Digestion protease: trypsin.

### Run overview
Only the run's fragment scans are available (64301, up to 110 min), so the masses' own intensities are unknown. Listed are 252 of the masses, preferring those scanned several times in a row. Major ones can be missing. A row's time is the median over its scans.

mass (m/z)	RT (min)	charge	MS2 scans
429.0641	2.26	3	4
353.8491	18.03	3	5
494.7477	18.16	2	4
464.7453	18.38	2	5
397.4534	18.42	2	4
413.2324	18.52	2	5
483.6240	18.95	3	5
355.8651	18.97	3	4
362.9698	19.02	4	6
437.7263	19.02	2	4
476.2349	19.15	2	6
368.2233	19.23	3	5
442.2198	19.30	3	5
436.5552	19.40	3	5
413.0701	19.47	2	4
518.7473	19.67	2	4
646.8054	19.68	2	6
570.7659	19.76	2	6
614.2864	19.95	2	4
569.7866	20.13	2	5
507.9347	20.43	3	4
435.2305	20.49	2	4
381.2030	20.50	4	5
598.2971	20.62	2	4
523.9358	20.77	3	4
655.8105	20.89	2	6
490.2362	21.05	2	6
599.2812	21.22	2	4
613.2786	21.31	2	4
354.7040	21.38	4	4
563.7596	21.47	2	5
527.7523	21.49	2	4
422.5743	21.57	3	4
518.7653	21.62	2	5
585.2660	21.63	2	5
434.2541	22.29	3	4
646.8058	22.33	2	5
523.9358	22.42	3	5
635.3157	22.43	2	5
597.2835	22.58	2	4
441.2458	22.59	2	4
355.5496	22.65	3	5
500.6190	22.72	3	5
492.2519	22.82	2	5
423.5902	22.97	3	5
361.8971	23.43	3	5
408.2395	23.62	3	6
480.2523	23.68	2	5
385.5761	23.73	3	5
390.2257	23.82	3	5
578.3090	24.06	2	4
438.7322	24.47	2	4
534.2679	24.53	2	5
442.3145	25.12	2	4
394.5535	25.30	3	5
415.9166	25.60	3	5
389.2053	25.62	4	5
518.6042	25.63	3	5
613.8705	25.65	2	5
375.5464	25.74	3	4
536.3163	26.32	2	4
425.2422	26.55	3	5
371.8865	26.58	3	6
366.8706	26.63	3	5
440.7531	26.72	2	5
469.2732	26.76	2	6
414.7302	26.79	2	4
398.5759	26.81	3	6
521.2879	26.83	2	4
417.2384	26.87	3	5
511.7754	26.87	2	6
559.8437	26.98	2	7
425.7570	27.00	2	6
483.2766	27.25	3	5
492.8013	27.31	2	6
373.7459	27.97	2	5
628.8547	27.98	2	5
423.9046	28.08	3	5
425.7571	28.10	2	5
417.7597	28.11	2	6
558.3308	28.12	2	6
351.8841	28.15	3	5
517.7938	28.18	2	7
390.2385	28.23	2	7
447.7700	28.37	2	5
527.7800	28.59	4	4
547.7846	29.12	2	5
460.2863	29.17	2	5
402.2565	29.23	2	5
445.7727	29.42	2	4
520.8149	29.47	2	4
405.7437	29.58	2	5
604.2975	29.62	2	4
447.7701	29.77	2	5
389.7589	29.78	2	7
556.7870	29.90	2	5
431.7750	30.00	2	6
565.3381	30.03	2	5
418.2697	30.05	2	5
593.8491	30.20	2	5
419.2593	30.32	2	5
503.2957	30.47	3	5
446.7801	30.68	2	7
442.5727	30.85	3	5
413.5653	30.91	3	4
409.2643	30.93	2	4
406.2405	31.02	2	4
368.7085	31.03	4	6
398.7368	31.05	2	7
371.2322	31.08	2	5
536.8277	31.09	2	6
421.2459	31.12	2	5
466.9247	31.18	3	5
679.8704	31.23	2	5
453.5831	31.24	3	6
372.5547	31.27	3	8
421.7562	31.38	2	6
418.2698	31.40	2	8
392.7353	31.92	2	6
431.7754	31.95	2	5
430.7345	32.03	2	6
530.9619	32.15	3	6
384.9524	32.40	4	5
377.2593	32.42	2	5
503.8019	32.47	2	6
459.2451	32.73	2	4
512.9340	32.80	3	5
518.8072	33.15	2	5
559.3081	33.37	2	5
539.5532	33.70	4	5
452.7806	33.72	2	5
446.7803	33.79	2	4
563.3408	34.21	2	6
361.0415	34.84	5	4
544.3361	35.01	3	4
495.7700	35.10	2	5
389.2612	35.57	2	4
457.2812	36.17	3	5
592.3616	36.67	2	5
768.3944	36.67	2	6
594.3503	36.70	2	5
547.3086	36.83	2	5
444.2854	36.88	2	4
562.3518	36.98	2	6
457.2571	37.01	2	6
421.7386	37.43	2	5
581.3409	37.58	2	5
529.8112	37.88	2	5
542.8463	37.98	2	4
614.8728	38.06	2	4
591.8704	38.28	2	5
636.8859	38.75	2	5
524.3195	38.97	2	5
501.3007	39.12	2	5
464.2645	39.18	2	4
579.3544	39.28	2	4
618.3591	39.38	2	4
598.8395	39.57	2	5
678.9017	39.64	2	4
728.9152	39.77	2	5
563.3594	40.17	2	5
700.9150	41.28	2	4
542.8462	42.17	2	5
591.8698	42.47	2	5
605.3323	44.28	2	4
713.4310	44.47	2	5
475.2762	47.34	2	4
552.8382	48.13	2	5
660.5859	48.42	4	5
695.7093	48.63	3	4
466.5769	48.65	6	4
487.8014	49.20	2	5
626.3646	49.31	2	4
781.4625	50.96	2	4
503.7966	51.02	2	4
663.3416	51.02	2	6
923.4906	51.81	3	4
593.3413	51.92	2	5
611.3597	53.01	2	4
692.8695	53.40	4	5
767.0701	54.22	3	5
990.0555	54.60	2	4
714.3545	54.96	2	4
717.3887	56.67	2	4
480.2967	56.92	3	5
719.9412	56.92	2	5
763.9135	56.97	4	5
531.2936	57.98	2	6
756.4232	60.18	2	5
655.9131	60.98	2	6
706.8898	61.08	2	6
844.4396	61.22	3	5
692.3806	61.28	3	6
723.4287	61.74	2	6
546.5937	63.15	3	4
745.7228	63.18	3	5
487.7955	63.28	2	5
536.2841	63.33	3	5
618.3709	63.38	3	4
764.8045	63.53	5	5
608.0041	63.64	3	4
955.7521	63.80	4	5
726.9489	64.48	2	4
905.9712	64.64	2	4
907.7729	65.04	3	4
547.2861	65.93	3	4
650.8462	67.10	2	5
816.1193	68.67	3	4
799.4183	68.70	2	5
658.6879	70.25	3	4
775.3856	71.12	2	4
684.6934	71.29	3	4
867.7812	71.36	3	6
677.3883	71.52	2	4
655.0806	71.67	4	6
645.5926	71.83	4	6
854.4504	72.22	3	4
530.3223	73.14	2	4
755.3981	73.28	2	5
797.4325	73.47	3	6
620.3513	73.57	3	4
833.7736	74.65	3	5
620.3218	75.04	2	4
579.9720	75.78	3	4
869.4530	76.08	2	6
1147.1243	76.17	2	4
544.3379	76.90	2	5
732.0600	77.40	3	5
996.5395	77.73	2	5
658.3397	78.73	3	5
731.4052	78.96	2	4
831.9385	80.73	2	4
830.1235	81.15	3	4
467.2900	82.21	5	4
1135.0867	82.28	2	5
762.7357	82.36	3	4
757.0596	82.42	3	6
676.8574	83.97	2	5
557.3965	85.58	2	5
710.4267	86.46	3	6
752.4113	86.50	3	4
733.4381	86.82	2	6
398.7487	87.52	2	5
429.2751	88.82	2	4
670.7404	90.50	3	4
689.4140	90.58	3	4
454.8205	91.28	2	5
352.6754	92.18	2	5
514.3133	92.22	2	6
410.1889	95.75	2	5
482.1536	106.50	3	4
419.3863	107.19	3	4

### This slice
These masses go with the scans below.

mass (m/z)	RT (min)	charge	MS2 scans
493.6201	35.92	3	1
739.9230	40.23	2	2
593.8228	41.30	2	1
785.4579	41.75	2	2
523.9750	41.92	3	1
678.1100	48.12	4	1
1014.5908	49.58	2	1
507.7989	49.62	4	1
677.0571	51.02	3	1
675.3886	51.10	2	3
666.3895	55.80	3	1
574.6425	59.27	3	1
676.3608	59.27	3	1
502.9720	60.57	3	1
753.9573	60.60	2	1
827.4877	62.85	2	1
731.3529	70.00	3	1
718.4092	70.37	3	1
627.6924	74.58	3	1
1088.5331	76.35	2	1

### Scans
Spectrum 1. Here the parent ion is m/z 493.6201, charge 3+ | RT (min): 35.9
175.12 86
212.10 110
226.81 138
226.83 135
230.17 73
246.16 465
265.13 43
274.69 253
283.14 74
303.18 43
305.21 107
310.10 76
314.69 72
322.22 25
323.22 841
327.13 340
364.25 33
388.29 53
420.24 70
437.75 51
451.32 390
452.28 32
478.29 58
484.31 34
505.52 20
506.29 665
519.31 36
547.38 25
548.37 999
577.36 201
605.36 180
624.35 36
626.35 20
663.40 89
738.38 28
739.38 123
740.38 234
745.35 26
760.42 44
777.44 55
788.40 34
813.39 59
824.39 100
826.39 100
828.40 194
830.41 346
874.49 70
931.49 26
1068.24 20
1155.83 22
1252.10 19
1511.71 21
Fragment assignments: 212.10 [internal PN], 274.69 [y2++], 305.21 [tag ion], 327.13 [internal PND], 437.75 [y5++], 451.32 [y1], 478.29 [a2], 506.29 [b2], 548.37 [y2], 577.36 [a3], 605.36 [b3], 663.40 [y3], 777.44 [y4], 874.49 [y5], 931.49 [b6]
Top candidate: [TMTpro]-NSVPNDPK[TMTpro]
Estimated confidence: 0.99
Other contenders: n/a

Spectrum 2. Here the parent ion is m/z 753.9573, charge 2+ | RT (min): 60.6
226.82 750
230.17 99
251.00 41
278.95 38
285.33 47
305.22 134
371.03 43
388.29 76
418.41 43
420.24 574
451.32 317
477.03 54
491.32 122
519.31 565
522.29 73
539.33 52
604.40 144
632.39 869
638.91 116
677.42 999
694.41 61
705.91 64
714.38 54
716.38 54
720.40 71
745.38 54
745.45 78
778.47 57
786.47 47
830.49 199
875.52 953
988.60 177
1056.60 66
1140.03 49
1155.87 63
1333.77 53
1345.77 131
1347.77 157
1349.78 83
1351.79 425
Fragment assignments: 305.22 [tag ion], 420.24 [b1], 451.32 [y1], 491.32 [a2], 519.31 [b2], 604.40 [a3], 632.39 [b3], 677.42 [y3], 778.47 [y4], 830.49 [b5], 875.52 [y5], 988.60 [y6], 1056.60 [b7]
Top candidate: [TMTpro]-DVLPTPEK[TMTpro]
Estimated confidence: 0.98
Other contenders: n/a

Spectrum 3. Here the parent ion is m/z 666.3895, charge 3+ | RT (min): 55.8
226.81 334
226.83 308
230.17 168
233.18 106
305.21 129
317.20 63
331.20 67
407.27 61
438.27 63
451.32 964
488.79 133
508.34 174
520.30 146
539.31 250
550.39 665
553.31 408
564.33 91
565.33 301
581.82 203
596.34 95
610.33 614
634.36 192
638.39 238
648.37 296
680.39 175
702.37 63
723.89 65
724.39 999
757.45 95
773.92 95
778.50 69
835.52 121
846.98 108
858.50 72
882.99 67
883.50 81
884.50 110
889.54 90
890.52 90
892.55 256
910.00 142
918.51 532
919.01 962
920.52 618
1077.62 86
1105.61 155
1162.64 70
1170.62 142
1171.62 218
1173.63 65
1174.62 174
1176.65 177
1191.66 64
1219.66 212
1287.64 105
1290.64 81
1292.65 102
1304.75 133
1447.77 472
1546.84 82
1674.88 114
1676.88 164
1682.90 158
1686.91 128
Fragment assignments: 305.21 [tag ion], 331.20 [b3++], 438.27 [b5++], 451.32 [y1], 488.79 [b6++], 550.39 [y2], 553.31 [b7++], 581.82 [b8++], 610.33 [b9++], 724.39 [b11++], 757.45 [b4-NH3], 773.92 [b12++], 778.50 [y4], 835.52 [y5], 858.50 [b5-NH3], 892.55 [y6], 1077.62 [a7], 1105.61 [b7], 1162.64 [b8], 1191.66 [a9], 1219.66 [b9], 1447.77 [b11], 1546.84 [b12]
Top candidate: [TMTpro]-RAELTTEGGLDVK[TMTpro]
Estimated confidence: 0.99
Other contenders: n/a

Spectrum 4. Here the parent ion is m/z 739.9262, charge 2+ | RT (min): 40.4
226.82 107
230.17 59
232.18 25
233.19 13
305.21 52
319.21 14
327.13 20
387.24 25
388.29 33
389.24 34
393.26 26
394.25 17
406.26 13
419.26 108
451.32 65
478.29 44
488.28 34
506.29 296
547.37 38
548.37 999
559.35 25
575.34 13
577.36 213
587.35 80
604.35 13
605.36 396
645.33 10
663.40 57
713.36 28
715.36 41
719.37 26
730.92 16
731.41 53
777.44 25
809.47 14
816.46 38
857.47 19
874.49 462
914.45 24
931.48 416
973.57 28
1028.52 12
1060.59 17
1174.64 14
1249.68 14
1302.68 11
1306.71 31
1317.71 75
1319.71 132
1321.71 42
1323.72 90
Same neutral mass as scan 1, at another charge, but 5 min later. Shared peaks include that scan's b2, b3, b6, y1, y2, y3, y4 and y5.
Fragment assignments: 305.21 [tag ion], 327.13 [internal PND], 419.26 [b1], 451.32 [y1], 478.29 [a2], 488.28 [b2-H2O], 506.29 [b2], 548.37 [y2], 577.36 [a3], 587.35 [b3-H2O], 605.36 [b3], 663.40 [y3], 730.92 [parent-H2O++], 731.41 [parent-NH3++], 777.44 [y4], 816.46 [b5], 857.47 [y5-NH3], 874.49 [y5], 914.45 [b6-NH3], 931.48 [b6], 973.57 [y6], 1060.59 [y7]
Top candidate: [TMTpro]-NSVPNDPK[TMTpro]
Estimated confidence: 0.99
Other contenders: n/a

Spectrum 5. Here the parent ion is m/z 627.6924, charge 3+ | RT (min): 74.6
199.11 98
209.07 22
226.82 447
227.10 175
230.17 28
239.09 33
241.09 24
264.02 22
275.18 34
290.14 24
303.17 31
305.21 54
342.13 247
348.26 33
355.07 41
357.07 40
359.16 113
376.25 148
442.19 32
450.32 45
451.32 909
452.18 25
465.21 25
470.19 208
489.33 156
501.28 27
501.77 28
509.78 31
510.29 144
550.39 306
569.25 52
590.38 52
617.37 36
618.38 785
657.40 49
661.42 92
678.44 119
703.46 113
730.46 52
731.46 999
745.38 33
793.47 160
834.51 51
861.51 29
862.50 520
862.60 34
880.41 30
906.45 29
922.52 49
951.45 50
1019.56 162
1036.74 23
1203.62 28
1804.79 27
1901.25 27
Fragment assignments: 199.11 [internal PE-CO], 227.10 [internal PE], 305.21 [tag ion], 342.13 [internal PED], 348.26 [a1], 376.25 [b1], 451.32 [y1], 470.19 [internal PEDQ], 489.33 [b2], 501.28 [y6-H2O++], 501.77 [y6-NH3++], 510.29 [y6++], 550.39 [y2], 569.25 [internal PEDQV], 590.38 [a3], 618.38 [b3], 661.42 [y3-NH3], 678.44 [y3], 703.46 [a4], 731.46 [b4], 793.47 [y4], 834.51 [a5], 862.50 [b5], 922.52 [y5], 1019.56 [y6], 1203.62 [b8]
Top candidate: [TMTpro]-ALELMPEDQVK[TMTpro]
Estimated confidence: 0.99
Other contenders: n/a

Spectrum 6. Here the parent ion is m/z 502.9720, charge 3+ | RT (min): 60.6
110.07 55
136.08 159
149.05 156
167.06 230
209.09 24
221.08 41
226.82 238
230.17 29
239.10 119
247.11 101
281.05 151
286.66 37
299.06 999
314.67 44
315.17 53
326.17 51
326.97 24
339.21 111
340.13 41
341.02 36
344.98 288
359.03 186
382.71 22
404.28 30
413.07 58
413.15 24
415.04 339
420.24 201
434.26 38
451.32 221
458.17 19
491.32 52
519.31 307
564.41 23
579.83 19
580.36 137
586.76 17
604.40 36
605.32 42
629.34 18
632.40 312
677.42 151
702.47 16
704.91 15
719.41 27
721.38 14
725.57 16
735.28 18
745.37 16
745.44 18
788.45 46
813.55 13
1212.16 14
Same neutral mass as scan 2, in a different charge state and at about the same time. Recurring here: scan 2's b1, b2, b3, y1 and y3.
Fragment assignments: 339.21 [y3++], 420.24 [b1], 451.32 [y1], 491.32 [a2], 519.31 [b2], 580.36 [y2], 604.40 [a3], 632.40 [b3], 677.42 [y3]
Top candidate: [TMTpro]-DVLPTPEK[TMTpro]
Estimated confidence: 0.98
Other contenders: n/a

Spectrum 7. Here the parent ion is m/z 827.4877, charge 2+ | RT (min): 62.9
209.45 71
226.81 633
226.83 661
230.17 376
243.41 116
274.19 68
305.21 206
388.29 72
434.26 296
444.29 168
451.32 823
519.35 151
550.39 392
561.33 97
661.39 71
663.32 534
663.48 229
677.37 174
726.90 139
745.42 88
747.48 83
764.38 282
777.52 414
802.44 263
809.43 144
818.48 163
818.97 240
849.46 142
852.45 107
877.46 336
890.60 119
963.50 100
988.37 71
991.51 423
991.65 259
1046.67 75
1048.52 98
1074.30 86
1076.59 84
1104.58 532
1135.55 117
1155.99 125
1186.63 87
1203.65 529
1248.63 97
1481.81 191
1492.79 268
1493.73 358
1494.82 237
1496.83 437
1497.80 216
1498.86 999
Fragment assignments: 305.21 [tag ion], 434.26 [b1], 451.32 [y1], 550.39 [y2], 663.32 [b3], 663.48 [y3], 764.38 [b4], 777.52 [y4], 818.48 [parent-H2O++], 818.97 [parent-NH3++], 849.46 [a5], 877.46 [b5], 890.60 [y5], 963.50 [a6], 991.51 [b6], 991.65 [y6], 1076.59 [a7], 1104.58 [b7], 1186.63 [b8-NH3], 1203.65 [b8]
Top candidate: [TMTpro]-ENDTINLVK[TMTpro]
Estimated confidence: 0.99
Other contenders: n/a

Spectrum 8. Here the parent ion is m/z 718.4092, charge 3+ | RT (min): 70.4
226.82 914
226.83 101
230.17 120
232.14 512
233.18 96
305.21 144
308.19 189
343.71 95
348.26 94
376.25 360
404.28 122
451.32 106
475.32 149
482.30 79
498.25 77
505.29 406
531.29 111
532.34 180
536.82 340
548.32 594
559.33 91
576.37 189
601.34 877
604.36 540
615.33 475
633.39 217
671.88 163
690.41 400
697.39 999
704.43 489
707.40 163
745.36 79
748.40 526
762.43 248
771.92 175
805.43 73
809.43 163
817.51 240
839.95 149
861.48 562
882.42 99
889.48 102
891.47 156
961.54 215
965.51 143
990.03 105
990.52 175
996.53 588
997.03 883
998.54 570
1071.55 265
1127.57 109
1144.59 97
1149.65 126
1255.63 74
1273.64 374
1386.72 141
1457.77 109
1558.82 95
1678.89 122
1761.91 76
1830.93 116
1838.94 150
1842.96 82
Fragment assignments: 232.14 [y2], 305.21 [tag ion], 348.26 [a1], 376.25 [b1], 475.32 [b2], 482.30 [y6++], 576.37 [b3], 762.43 [b5], 839.95 [y13++], 889.48 [y14++], 891.47 [b6], 961.54 [b13++], 1149.65 [y8], 1678.89 [y13]
Top candidate: [TMTpro]-AVTADELGEALK[TMTpro]DGR
Estimated confidence: 0.99
Other contenders: n/a

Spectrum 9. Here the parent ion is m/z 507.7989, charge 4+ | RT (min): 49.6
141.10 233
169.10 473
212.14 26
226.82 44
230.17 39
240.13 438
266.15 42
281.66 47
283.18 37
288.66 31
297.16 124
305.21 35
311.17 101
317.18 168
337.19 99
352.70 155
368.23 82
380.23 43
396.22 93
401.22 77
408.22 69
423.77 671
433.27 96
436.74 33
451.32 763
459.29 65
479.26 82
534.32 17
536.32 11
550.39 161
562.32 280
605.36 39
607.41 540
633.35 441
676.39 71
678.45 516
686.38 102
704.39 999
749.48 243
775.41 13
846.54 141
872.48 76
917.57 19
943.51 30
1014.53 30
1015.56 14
Fragment assignments: 141.10 [internal AP-CO], 169.10 [internal AP], 240.13 [internal AAP], 266.15 [internal PAP], 297.16 [internal PAAG], 305.21 [tag ion], 311.17 [internal AAPA], 337.19 [internal APAP], 396.22 [internal PAAGV], 408.22 [internal PAAAP], 423.77 [y6++], 433.27 [b1], 451.32 [y1], 459.29 [y7++], 479.26 [internal PAAAPA], 534.32 [a2], 550.39 [y2], 562.32 [b2], 605.36 [a3], 607.41 [y3], 633.35 [b3], 676.39 [a4], 678.45 [y4], 686.38 [b4-H2O], 704.39 [b4], 749.48 [y5], 846.54 [y6], 872.48 [b6], 917.57 [y7], 943.51 [b7]
Top candidate: [TMTpro]-QEAAPAAAPAPAAGVK[TMTpro]
Estimated confidence: 0.99
Other contenders: n/a

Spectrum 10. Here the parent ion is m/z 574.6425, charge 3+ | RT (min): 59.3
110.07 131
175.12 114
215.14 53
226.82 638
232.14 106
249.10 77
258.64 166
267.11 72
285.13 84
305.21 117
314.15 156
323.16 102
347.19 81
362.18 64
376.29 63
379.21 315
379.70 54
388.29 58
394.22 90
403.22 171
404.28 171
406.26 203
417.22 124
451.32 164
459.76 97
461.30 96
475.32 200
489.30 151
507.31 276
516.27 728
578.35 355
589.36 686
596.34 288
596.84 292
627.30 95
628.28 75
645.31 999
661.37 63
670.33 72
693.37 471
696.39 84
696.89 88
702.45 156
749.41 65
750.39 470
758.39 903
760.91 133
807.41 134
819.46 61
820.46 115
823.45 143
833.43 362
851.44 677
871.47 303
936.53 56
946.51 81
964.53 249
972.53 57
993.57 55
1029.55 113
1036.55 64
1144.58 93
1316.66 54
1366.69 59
Fragment assignments: 110.07 [immonium H], 175.12 [y1], 215.14 [internal TL], 232.14 [y2], 249.10 [internal EH-H2O], 258.64 [y4++], 267.11 [internal EH], 285.13 [internal HF], 305.21 [tag ion], 314.15 [y5-H2O++], 323.16 [y5++], 362.18 [y3-NH3], 379.21 [y3], 379.70 [y6++], 406.26 [b1], 489.30 [b2-H2O], 507.31 [b2], 516.27 [y4], 578.35 [b3], 627.30 [y5-H2O], 628.28 [y5-NH3], 645.31 [y5], 693.37 [b4], 750.39 [b5], 758.39 [y6], 823.45 [a6], 833.43 [b6-H2O], 851.44 [b6], 871.47 [y7], 936.53 [a7], 946.51 [b7-H2O], 964.53 [b7], 972.53 [y8], 1029.55 [y9], 1144.58 [y10], 1316.66 [y12]
Top candidate: [TMTpro]-TTADGTLIEHFGR
Estimated confidence: 0.99
Other contenders: n/a

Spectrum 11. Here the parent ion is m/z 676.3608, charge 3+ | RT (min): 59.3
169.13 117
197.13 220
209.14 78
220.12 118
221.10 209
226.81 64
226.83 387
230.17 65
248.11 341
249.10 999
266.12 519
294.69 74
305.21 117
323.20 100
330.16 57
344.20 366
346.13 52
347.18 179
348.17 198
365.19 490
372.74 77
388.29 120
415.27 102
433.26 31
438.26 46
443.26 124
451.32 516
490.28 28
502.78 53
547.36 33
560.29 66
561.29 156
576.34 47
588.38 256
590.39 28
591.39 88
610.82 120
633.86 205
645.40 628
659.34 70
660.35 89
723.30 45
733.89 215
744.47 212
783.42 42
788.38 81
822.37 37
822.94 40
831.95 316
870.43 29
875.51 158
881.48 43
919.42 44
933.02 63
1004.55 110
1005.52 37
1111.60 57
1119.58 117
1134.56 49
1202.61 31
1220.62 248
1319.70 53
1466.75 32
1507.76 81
Fragment assignments: 169.13 [internal VP-CO], 197.13 [internal VP], 248.11 [b2-H2O], 249.10 [b2-NH3], 266.12 [b2], 294.69 [y2++], 305.21 [tag ion], 323.20 [y3++], 344.20 [internal PVF], 346.13 [internal TDE], 347.18 [b3-H2O], 348.17 [b3-NH3], 365.19 [b3], 372.74 [y4++], 438.26 [y5++], 443.26 [internal VPVF], 451.32 [y1], 502.78 [y6++], 588.38 [y2], 610.82 [y8++], 645.40 [y3], 659.34 [internal PVFVTD], 660.35 [y9++], 733.89 [y10++], 744.47 [y4], 783.42 [y11++], 822.94 [y12-H2O++], 831.95 [y12++], 875.51 [y5], 881.48 [y13++], 1004.55 [y6], 1005.52 [b9-H2O], 1119.58 [y7], 1134.56 [b10-H2O], 1202.61 [y8-H2O], 1220.62 [y8], 1319.70 [y9], 1466.75 [y10]
Top candidate: QHVPVFVTDEMVGHK[TMTpro]
Estimated confidence: 0.99
Other contenders: n/a

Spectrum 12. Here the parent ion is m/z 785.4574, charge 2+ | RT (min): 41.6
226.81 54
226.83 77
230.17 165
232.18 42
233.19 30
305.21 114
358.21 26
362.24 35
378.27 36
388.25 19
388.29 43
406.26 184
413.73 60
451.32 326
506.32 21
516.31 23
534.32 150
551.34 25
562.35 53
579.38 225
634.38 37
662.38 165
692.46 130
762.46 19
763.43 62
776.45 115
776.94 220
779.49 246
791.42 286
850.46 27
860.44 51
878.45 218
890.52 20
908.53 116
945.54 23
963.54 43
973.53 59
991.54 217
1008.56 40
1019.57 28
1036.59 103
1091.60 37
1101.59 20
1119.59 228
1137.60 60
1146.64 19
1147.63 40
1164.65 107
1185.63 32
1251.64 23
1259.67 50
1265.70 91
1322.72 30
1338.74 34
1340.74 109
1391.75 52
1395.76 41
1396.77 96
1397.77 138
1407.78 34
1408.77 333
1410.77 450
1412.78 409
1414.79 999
Fragment assignments: 305.21 [tag ion], 378.27 [a1], 406.26 [b1], 451.32 [y1], 506.32 [a2], 516.31 [b2-H2O], 534.32 [b2], 562.35 [y2-NH3], 579.38 [y2], 634.38 [a3], 662.38 [b3], 692.46 [y3], 762.46 [y4-NH3], 763.43 [a4], 776.45 [parent-H2O++], 776.94 [parent-NH3++], 779.49 [y4], 791.42 [b4], 850.46 [a5], 860.44 [b5-H2O], 878.45 [b5], 890.52 [y5-H2O], 908.53 [y5], 963.54 [a6], 973.53 [b6-H2O], 991.54 [b6], 1019.57 [y6-NH3], 1036.59 [y6], 1091.60 [a7], 1101.59 [b7-H2O], 1119.59 [b7], 1146.64 [y7-H2O], 1147.63 [y7-NH3], 1164.65 [y7]
Top candidate: [TMTpro]-TQQESLQK[TMTpro]
Estimated confidence: 0.99
Other contenders: n/a

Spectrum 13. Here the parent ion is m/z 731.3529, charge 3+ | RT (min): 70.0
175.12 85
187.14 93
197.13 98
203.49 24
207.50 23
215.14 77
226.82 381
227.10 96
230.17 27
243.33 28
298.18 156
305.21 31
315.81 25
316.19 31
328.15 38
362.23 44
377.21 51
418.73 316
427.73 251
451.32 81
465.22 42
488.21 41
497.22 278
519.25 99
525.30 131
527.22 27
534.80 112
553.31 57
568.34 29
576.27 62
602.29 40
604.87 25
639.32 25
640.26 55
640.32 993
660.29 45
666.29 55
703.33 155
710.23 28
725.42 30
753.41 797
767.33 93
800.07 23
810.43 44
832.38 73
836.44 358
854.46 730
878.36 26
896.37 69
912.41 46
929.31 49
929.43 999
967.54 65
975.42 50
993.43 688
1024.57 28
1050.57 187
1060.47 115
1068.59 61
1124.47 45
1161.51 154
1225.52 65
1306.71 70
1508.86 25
Fragment assignments: 175.12 [y1], 187.14 [internal IT-CO], 197.13 [internal IT-H2O], 215.14 [internal IT], 227.10 [internal PE], 298.18 [internal TLT-H2O], 305.21 [tag ion], 316.19 [internal TLT], 328.15 [internal PET], 362.23 [b1], 465.22 [y8-CH4SO++], 488.21 [y8-H2O++], 497.22 [y8++], 519.25 [y4], 525.30 [b2], 602.29 [y5-CH4SO], 640.32 [b3], 666.29 [y5], 703.33 [y6-CH4SO], 725.42 [a4], 753.41 [b4], 767.33 [y6], 832.38 [y7-CH4SO], 836.44 [b5-H2O], 854.46 [b5], 878.36 [y7-H2O], 896.37 [y7], 929.43 [y8-CH4SO], 967.54 [b6], 975.42 [y8-H2O], 993.43 [y8], 1050.57 [b7-H2O], 1060.47 [y9-CH4SO], 1068.59 [b7], 1124.47 [y9], 1161.51 [y10-CH4SO], 1225.52 [y10]
Top candidate: [TMTpro]-GYDITLTMPETM[Oxidation]SQER
Estimated confidence: 0.99
Other contenders: n/a

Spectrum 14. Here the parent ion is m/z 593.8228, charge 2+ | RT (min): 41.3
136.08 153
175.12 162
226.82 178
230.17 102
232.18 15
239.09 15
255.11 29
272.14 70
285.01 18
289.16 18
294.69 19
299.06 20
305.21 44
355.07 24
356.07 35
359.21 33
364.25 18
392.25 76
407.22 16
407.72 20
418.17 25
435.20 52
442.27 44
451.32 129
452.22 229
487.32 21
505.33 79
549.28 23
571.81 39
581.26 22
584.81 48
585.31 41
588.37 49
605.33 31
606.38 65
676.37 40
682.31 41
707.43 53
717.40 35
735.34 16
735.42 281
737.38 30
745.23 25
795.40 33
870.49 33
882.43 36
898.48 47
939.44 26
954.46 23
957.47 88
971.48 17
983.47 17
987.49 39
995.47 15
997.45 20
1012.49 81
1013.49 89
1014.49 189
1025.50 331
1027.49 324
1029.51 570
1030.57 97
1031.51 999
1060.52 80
Fragment assignments: 136.08 [immonium Y], 175.12 [y1], 272.14 [y2-NH3], 289.16 [y2], 305.21 [tag ion], 364.25 [a1], 392.25 [b1], 435.20 [y3-NH3], 452.22 [y3], 487.32 [b2-H2O], 505.33 [b2], 581.26 [y4], 584.81 [parent-H2O++], 585.31 [parent-NH3++], 588.37 [b3-H2O], 606.38 [b3], 682.31 [y5], 707.43 [a4], 717.40 [b4-H2O], 735.42 [b4], 795.40 [y6], 870.49 [a5], 898.48 [b5]
Top candidate: [TMTpro]-SLTEYNR
Estimated confidence: 0.99
Other contenders: n/a

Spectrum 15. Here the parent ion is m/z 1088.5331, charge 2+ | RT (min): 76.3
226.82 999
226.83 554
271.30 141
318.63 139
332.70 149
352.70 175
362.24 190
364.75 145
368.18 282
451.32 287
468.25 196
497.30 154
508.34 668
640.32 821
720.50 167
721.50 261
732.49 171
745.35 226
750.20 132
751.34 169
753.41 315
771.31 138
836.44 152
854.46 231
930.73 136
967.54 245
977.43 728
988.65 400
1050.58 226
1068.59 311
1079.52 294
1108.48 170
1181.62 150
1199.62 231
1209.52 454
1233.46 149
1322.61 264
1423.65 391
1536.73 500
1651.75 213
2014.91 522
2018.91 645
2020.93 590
Against scan 13, this peptide measures about 15.99 Da lighter. Shared peaks include that scan's b1, b3, b4, b5, b6 and b7. Moved by the same mass: scan 13's y6 to 751.34, y8 to 977.43, y9 to 1108.48, y10 to 1209.52.
Fragment assignments: 362.24 [b1], 497.30 [a2], 640.32 [b3], 751.34 [y6], 753.41 [b4], 836.44 [b5-H2O], 854.46 [b5], 967.54 [b6], 977.43 [y8], 1050.58 [b7-H2O], 1068.59 [b7], 1079.52 [parent-H2O++], 1108.48 [y9], 1181.62 [b8-H2O], 1199.62 [b8], 1209.52 [y10], 1322.61 [y11], 1423.65 [y12], 1536.73 [y13], 1651.75 [y14]
Top candidate: [TMTpro]-GYDITLTMPETMSQER
Estimated confidence: 0.99
Other contenders: n/a

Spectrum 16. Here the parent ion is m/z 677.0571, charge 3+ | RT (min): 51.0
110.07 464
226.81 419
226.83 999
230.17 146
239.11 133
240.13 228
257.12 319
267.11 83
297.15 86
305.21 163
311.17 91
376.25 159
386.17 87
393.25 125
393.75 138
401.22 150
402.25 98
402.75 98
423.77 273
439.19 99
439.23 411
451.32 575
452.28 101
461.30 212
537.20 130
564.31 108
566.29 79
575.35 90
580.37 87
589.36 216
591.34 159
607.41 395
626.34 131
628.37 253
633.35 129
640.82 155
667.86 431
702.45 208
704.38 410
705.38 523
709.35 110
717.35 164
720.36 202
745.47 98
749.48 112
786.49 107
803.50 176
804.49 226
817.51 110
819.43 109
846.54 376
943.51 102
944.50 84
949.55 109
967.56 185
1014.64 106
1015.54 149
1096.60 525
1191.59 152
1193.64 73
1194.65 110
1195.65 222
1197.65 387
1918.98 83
Fragment assignments: 305.21 [tag ion], 423.77 [y6++], 451.32 [y1], 607.41 [y3], 705.38 [b4], 749.48 [y5], 846.54 [y6], 944.50 [b7], 1015.54 [b8]
Top candidate: [TMTpro]-Q[Deamidated]EAAPAAAPAPAAGVK[TMTpro]
Estimated confidence: 0.35
Other contenders: none of these - 0.65

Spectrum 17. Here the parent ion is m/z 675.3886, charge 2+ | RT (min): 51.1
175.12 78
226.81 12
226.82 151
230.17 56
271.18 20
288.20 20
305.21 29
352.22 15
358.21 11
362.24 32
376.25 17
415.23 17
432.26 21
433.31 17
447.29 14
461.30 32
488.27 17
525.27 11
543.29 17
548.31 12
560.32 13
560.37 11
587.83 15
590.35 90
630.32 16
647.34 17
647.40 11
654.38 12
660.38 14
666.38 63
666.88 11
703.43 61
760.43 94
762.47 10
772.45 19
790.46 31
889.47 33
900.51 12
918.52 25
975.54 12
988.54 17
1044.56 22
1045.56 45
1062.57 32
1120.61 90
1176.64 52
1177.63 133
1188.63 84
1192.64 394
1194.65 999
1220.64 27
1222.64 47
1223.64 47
Fragment assignments: 175.12 [y1], 271.18 [y2-NH3], 288.20 [y2], 305.21 [tag ion], 358.21 [y3-NH3], 362.24 [b1], 415.23 [y4-NH3], 432.26 [y4], 433.31 [a2], 461.30 [b2], 543.29 [y5-NH3], 560.32 [y5], 590.35 [b3], 630.32 [y6-NH3], 647.34 [y6], 666.38 [parent-H2O++], 666.88 [parent-NH3++], 703.43 [b4], 760.43 [y7], 762.47 [a5], 772.45 [b5-H2O], 790.46 [b5], 889.47 [y8], 900.51 [b6-H2O], 918.52 [b6], 975.54 [b7], 988.54 [y9], 1044.56 [b8-H2O], 1062.57 [b8]
Top candidate: [TMTpro]-GVELSQGSLR
Estimated confidence: 0.99
Other contenders: n/a

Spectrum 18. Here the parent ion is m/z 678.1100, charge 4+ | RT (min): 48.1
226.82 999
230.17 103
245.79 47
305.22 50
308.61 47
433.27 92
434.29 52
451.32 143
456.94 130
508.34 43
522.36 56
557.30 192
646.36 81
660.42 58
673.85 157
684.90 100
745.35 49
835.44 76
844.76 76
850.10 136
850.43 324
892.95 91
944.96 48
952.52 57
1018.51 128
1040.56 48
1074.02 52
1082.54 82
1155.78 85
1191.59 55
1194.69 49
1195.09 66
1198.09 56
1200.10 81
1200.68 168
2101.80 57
Fragment assignments: 305.22 [tag ion], 433.27 [b2], 434.29 [y4++], 456.94 [y8+++], 557.30 [y11+++], 673.85 [parent-NH3++++], 684.90 [y8++], 835.44 [y11++], 892.95 [y12++], 1018.51 [y15++], 1074.02 [y16-NH3++], 1082.54 [y16++]
Top candidate: [TMTpro]-GALQGGHDEGDSREELFK[TMTpro]R
Estimated confidence: 0.90
Other contenders: n/a

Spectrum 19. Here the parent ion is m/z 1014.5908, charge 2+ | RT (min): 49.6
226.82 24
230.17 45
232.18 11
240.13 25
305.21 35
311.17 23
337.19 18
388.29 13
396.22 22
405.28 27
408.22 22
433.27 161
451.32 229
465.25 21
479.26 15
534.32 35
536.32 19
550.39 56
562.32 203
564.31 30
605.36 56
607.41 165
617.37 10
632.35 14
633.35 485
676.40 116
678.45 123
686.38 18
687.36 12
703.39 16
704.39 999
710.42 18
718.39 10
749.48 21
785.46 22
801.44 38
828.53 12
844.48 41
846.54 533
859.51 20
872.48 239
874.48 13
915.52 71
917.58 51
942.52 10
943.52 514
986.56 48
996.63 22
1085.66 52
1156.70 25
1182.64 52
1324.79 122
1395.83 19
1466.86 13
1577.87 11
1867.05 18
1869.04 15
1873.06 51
Same neutral mass as scan 9, in a different charge state and at about the same time. The peaks in common include that scan's b7, y1, y2, y3, y4, y5, y6 and y7.
Fragment assignments: 240.13 [internal AAP], 305.21 [tag ion], 311.17 [internal AAPA], 337.19 [internal APAP], 396.22 [internal PAAGV], 405.28 [a1], 408.22 [internal PAAAP], 433.27 [b1], 451.32 [y1], 465.25 [internal PAPAAG], 479.26 [internal PAAAPA], 534.32 [a2], 550.39 [y2], 562.32 [b2], 605.36 [a3], 607.41 [y3], 633.35 [b3], 676.40 [a4], 678.45 [y4], 686.38 [b4-H2O], 687.36 [b4-NH3], 704.39 [b4], 749.48 [y5], 801.44 [b5], 844.48 [a6], 846.54 [y6], 872.48 [b6], 915.52 [a7], 917.58 [y7], 943.52 [b7], 1085.66 [y9], 1156.70 [y10], 1182.64 [b10], 1324.79 [y12], 1395.83 [y13], 1466.86 [y14], 1577.87 [b15]
Top candidate: [TMTpro]-QEAAPAAAPAPAAGVK[TMTpro]
Estimated confidence: 0.99
Other contenders: n/a

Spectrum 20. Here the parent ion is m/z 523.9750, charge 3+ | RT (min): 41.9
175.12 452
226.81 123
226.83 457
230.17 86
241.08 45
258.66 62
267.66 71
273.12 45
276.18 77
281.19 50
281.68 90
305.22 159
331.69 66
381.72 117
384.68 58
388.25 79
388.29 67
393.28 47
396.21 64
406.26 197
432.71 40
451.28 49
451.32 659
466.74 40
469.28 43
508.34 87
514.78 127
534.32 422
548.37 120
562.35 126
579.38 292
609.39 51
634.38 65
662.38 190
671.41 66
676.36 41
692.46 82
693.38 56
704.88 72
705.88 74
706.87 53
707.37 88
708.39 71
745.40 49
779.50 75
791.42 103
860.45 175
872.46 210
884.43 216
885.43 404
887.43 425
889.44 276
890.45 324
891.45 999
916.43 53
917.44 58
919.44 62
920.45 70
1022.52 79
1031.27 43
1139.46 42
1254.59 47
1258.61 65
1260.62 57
The same neutral mass as scan 12, at another charge and at about the same time. Recurring here: scan 12's b1, b2, b3, b4, y1, y2, y3 and y4.
Fragment assignments: 281.68 [y2-NH3++], 305.22 [tag ion], 406.26 [b1], 451.32 [y1], 534.32 [b2], 562.35 [y2-NH3], 579.38 [y2], 634.38 [a3], 662.38 [b3], 692.46 [y3], 779.50 [y4], 791.42 [b4], 860.45 [b5-H2O]
Top candidate: [TMTpro]-TQQESLQK[TMTpro]
Estimated confidence: 0.99
Other contenders: n/a

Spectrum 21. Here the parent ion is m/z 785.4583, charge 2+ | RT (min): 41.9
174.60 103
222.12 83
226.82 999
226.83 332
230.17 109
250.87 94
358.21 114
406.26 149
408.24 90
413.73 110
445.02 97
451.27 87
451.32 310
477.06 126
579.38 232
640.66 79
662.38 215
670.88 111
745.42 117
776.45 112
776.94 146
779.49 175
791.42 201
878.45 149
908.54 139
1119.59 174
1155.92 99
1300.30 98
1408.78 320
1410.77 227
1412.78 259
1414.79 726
The same neutral mass as scan 20, at another charge and at about the same time. The peaks in common include that scan's b1, b3, b4, y1, y2 and y4.
Fragment assignments: 406.26 [b1], 451.32 [y1], 579.38 [y2], 662.38 [b3], 776.45 [parent-H2O++], 776.94 [parent-NH3++], 779.49 [y4], 791.42 [b4], 878.45 [b5], 908.54 [y5], 1119.59 [b7]
Top candidate: [TMTpro]-TQQESLQK[TMTpro]
Estimated confidence: 0.99
Other contenders: n/a

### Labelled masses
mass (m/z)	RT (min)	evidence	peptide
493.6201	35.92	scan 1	[TMTpro]-NSVPNDPK[TMTpro]
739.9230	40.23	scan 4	[TMTpro]-NSVPNDPK[TMTpro]
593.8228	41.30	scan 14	[TMTpro]-SLTEYNR
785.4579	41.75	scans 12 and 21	[TMTpro]-TQQESLQK[TMTpro]
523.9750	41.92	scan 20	[TMTpro]-TQQESLQK[TMTpro]
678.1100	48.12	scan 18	[TMTpro]-GALQGGHDEGDSREELFK[TMTpro]R
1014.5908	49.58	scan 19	[TMTpro]-QEAAPAAAPAPAAGVK[TMTpro]
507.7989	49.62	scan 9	[TMTpro]-QEAAPAAAPAPAAGVK[TMTpro]
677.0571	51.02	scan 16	[TMTpro]-Q[Deamidated]EAAPAAAPAPAAGVK[TMTpro] (only a guess)
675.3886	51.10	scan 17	[TMTpro]-GVELSQGSLR
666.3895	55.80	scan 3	[TMTpro]-RAELTTEGGLDVK[TMTpro]
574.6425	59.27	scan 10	[TMTpro]-TTADGTLIEHFGR
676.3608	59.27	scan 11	QHVPVFVTDEMVGHK[TMTpro]
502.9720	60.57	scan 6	[TMTpro]-DVLPTPEK[TMTpro]
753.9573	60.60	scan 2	[TMTpro]-DVLPTPEK[TMTpro]
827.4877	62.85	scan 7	[TMTpro]-ENDTINLVK[TMTpro]
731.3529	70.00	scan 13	[TMTpro]-GYDITLTMPETM[Oxidation]SQER
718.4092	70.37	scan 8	[TMTpro]-AVTADELGEALK[TMTpro]DGR
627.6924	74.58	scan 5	[TMTpro]-ALELMPEDQVK[TMTpro]
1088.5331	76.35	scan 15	[TMTpro]-GYDITLTMPETMSQER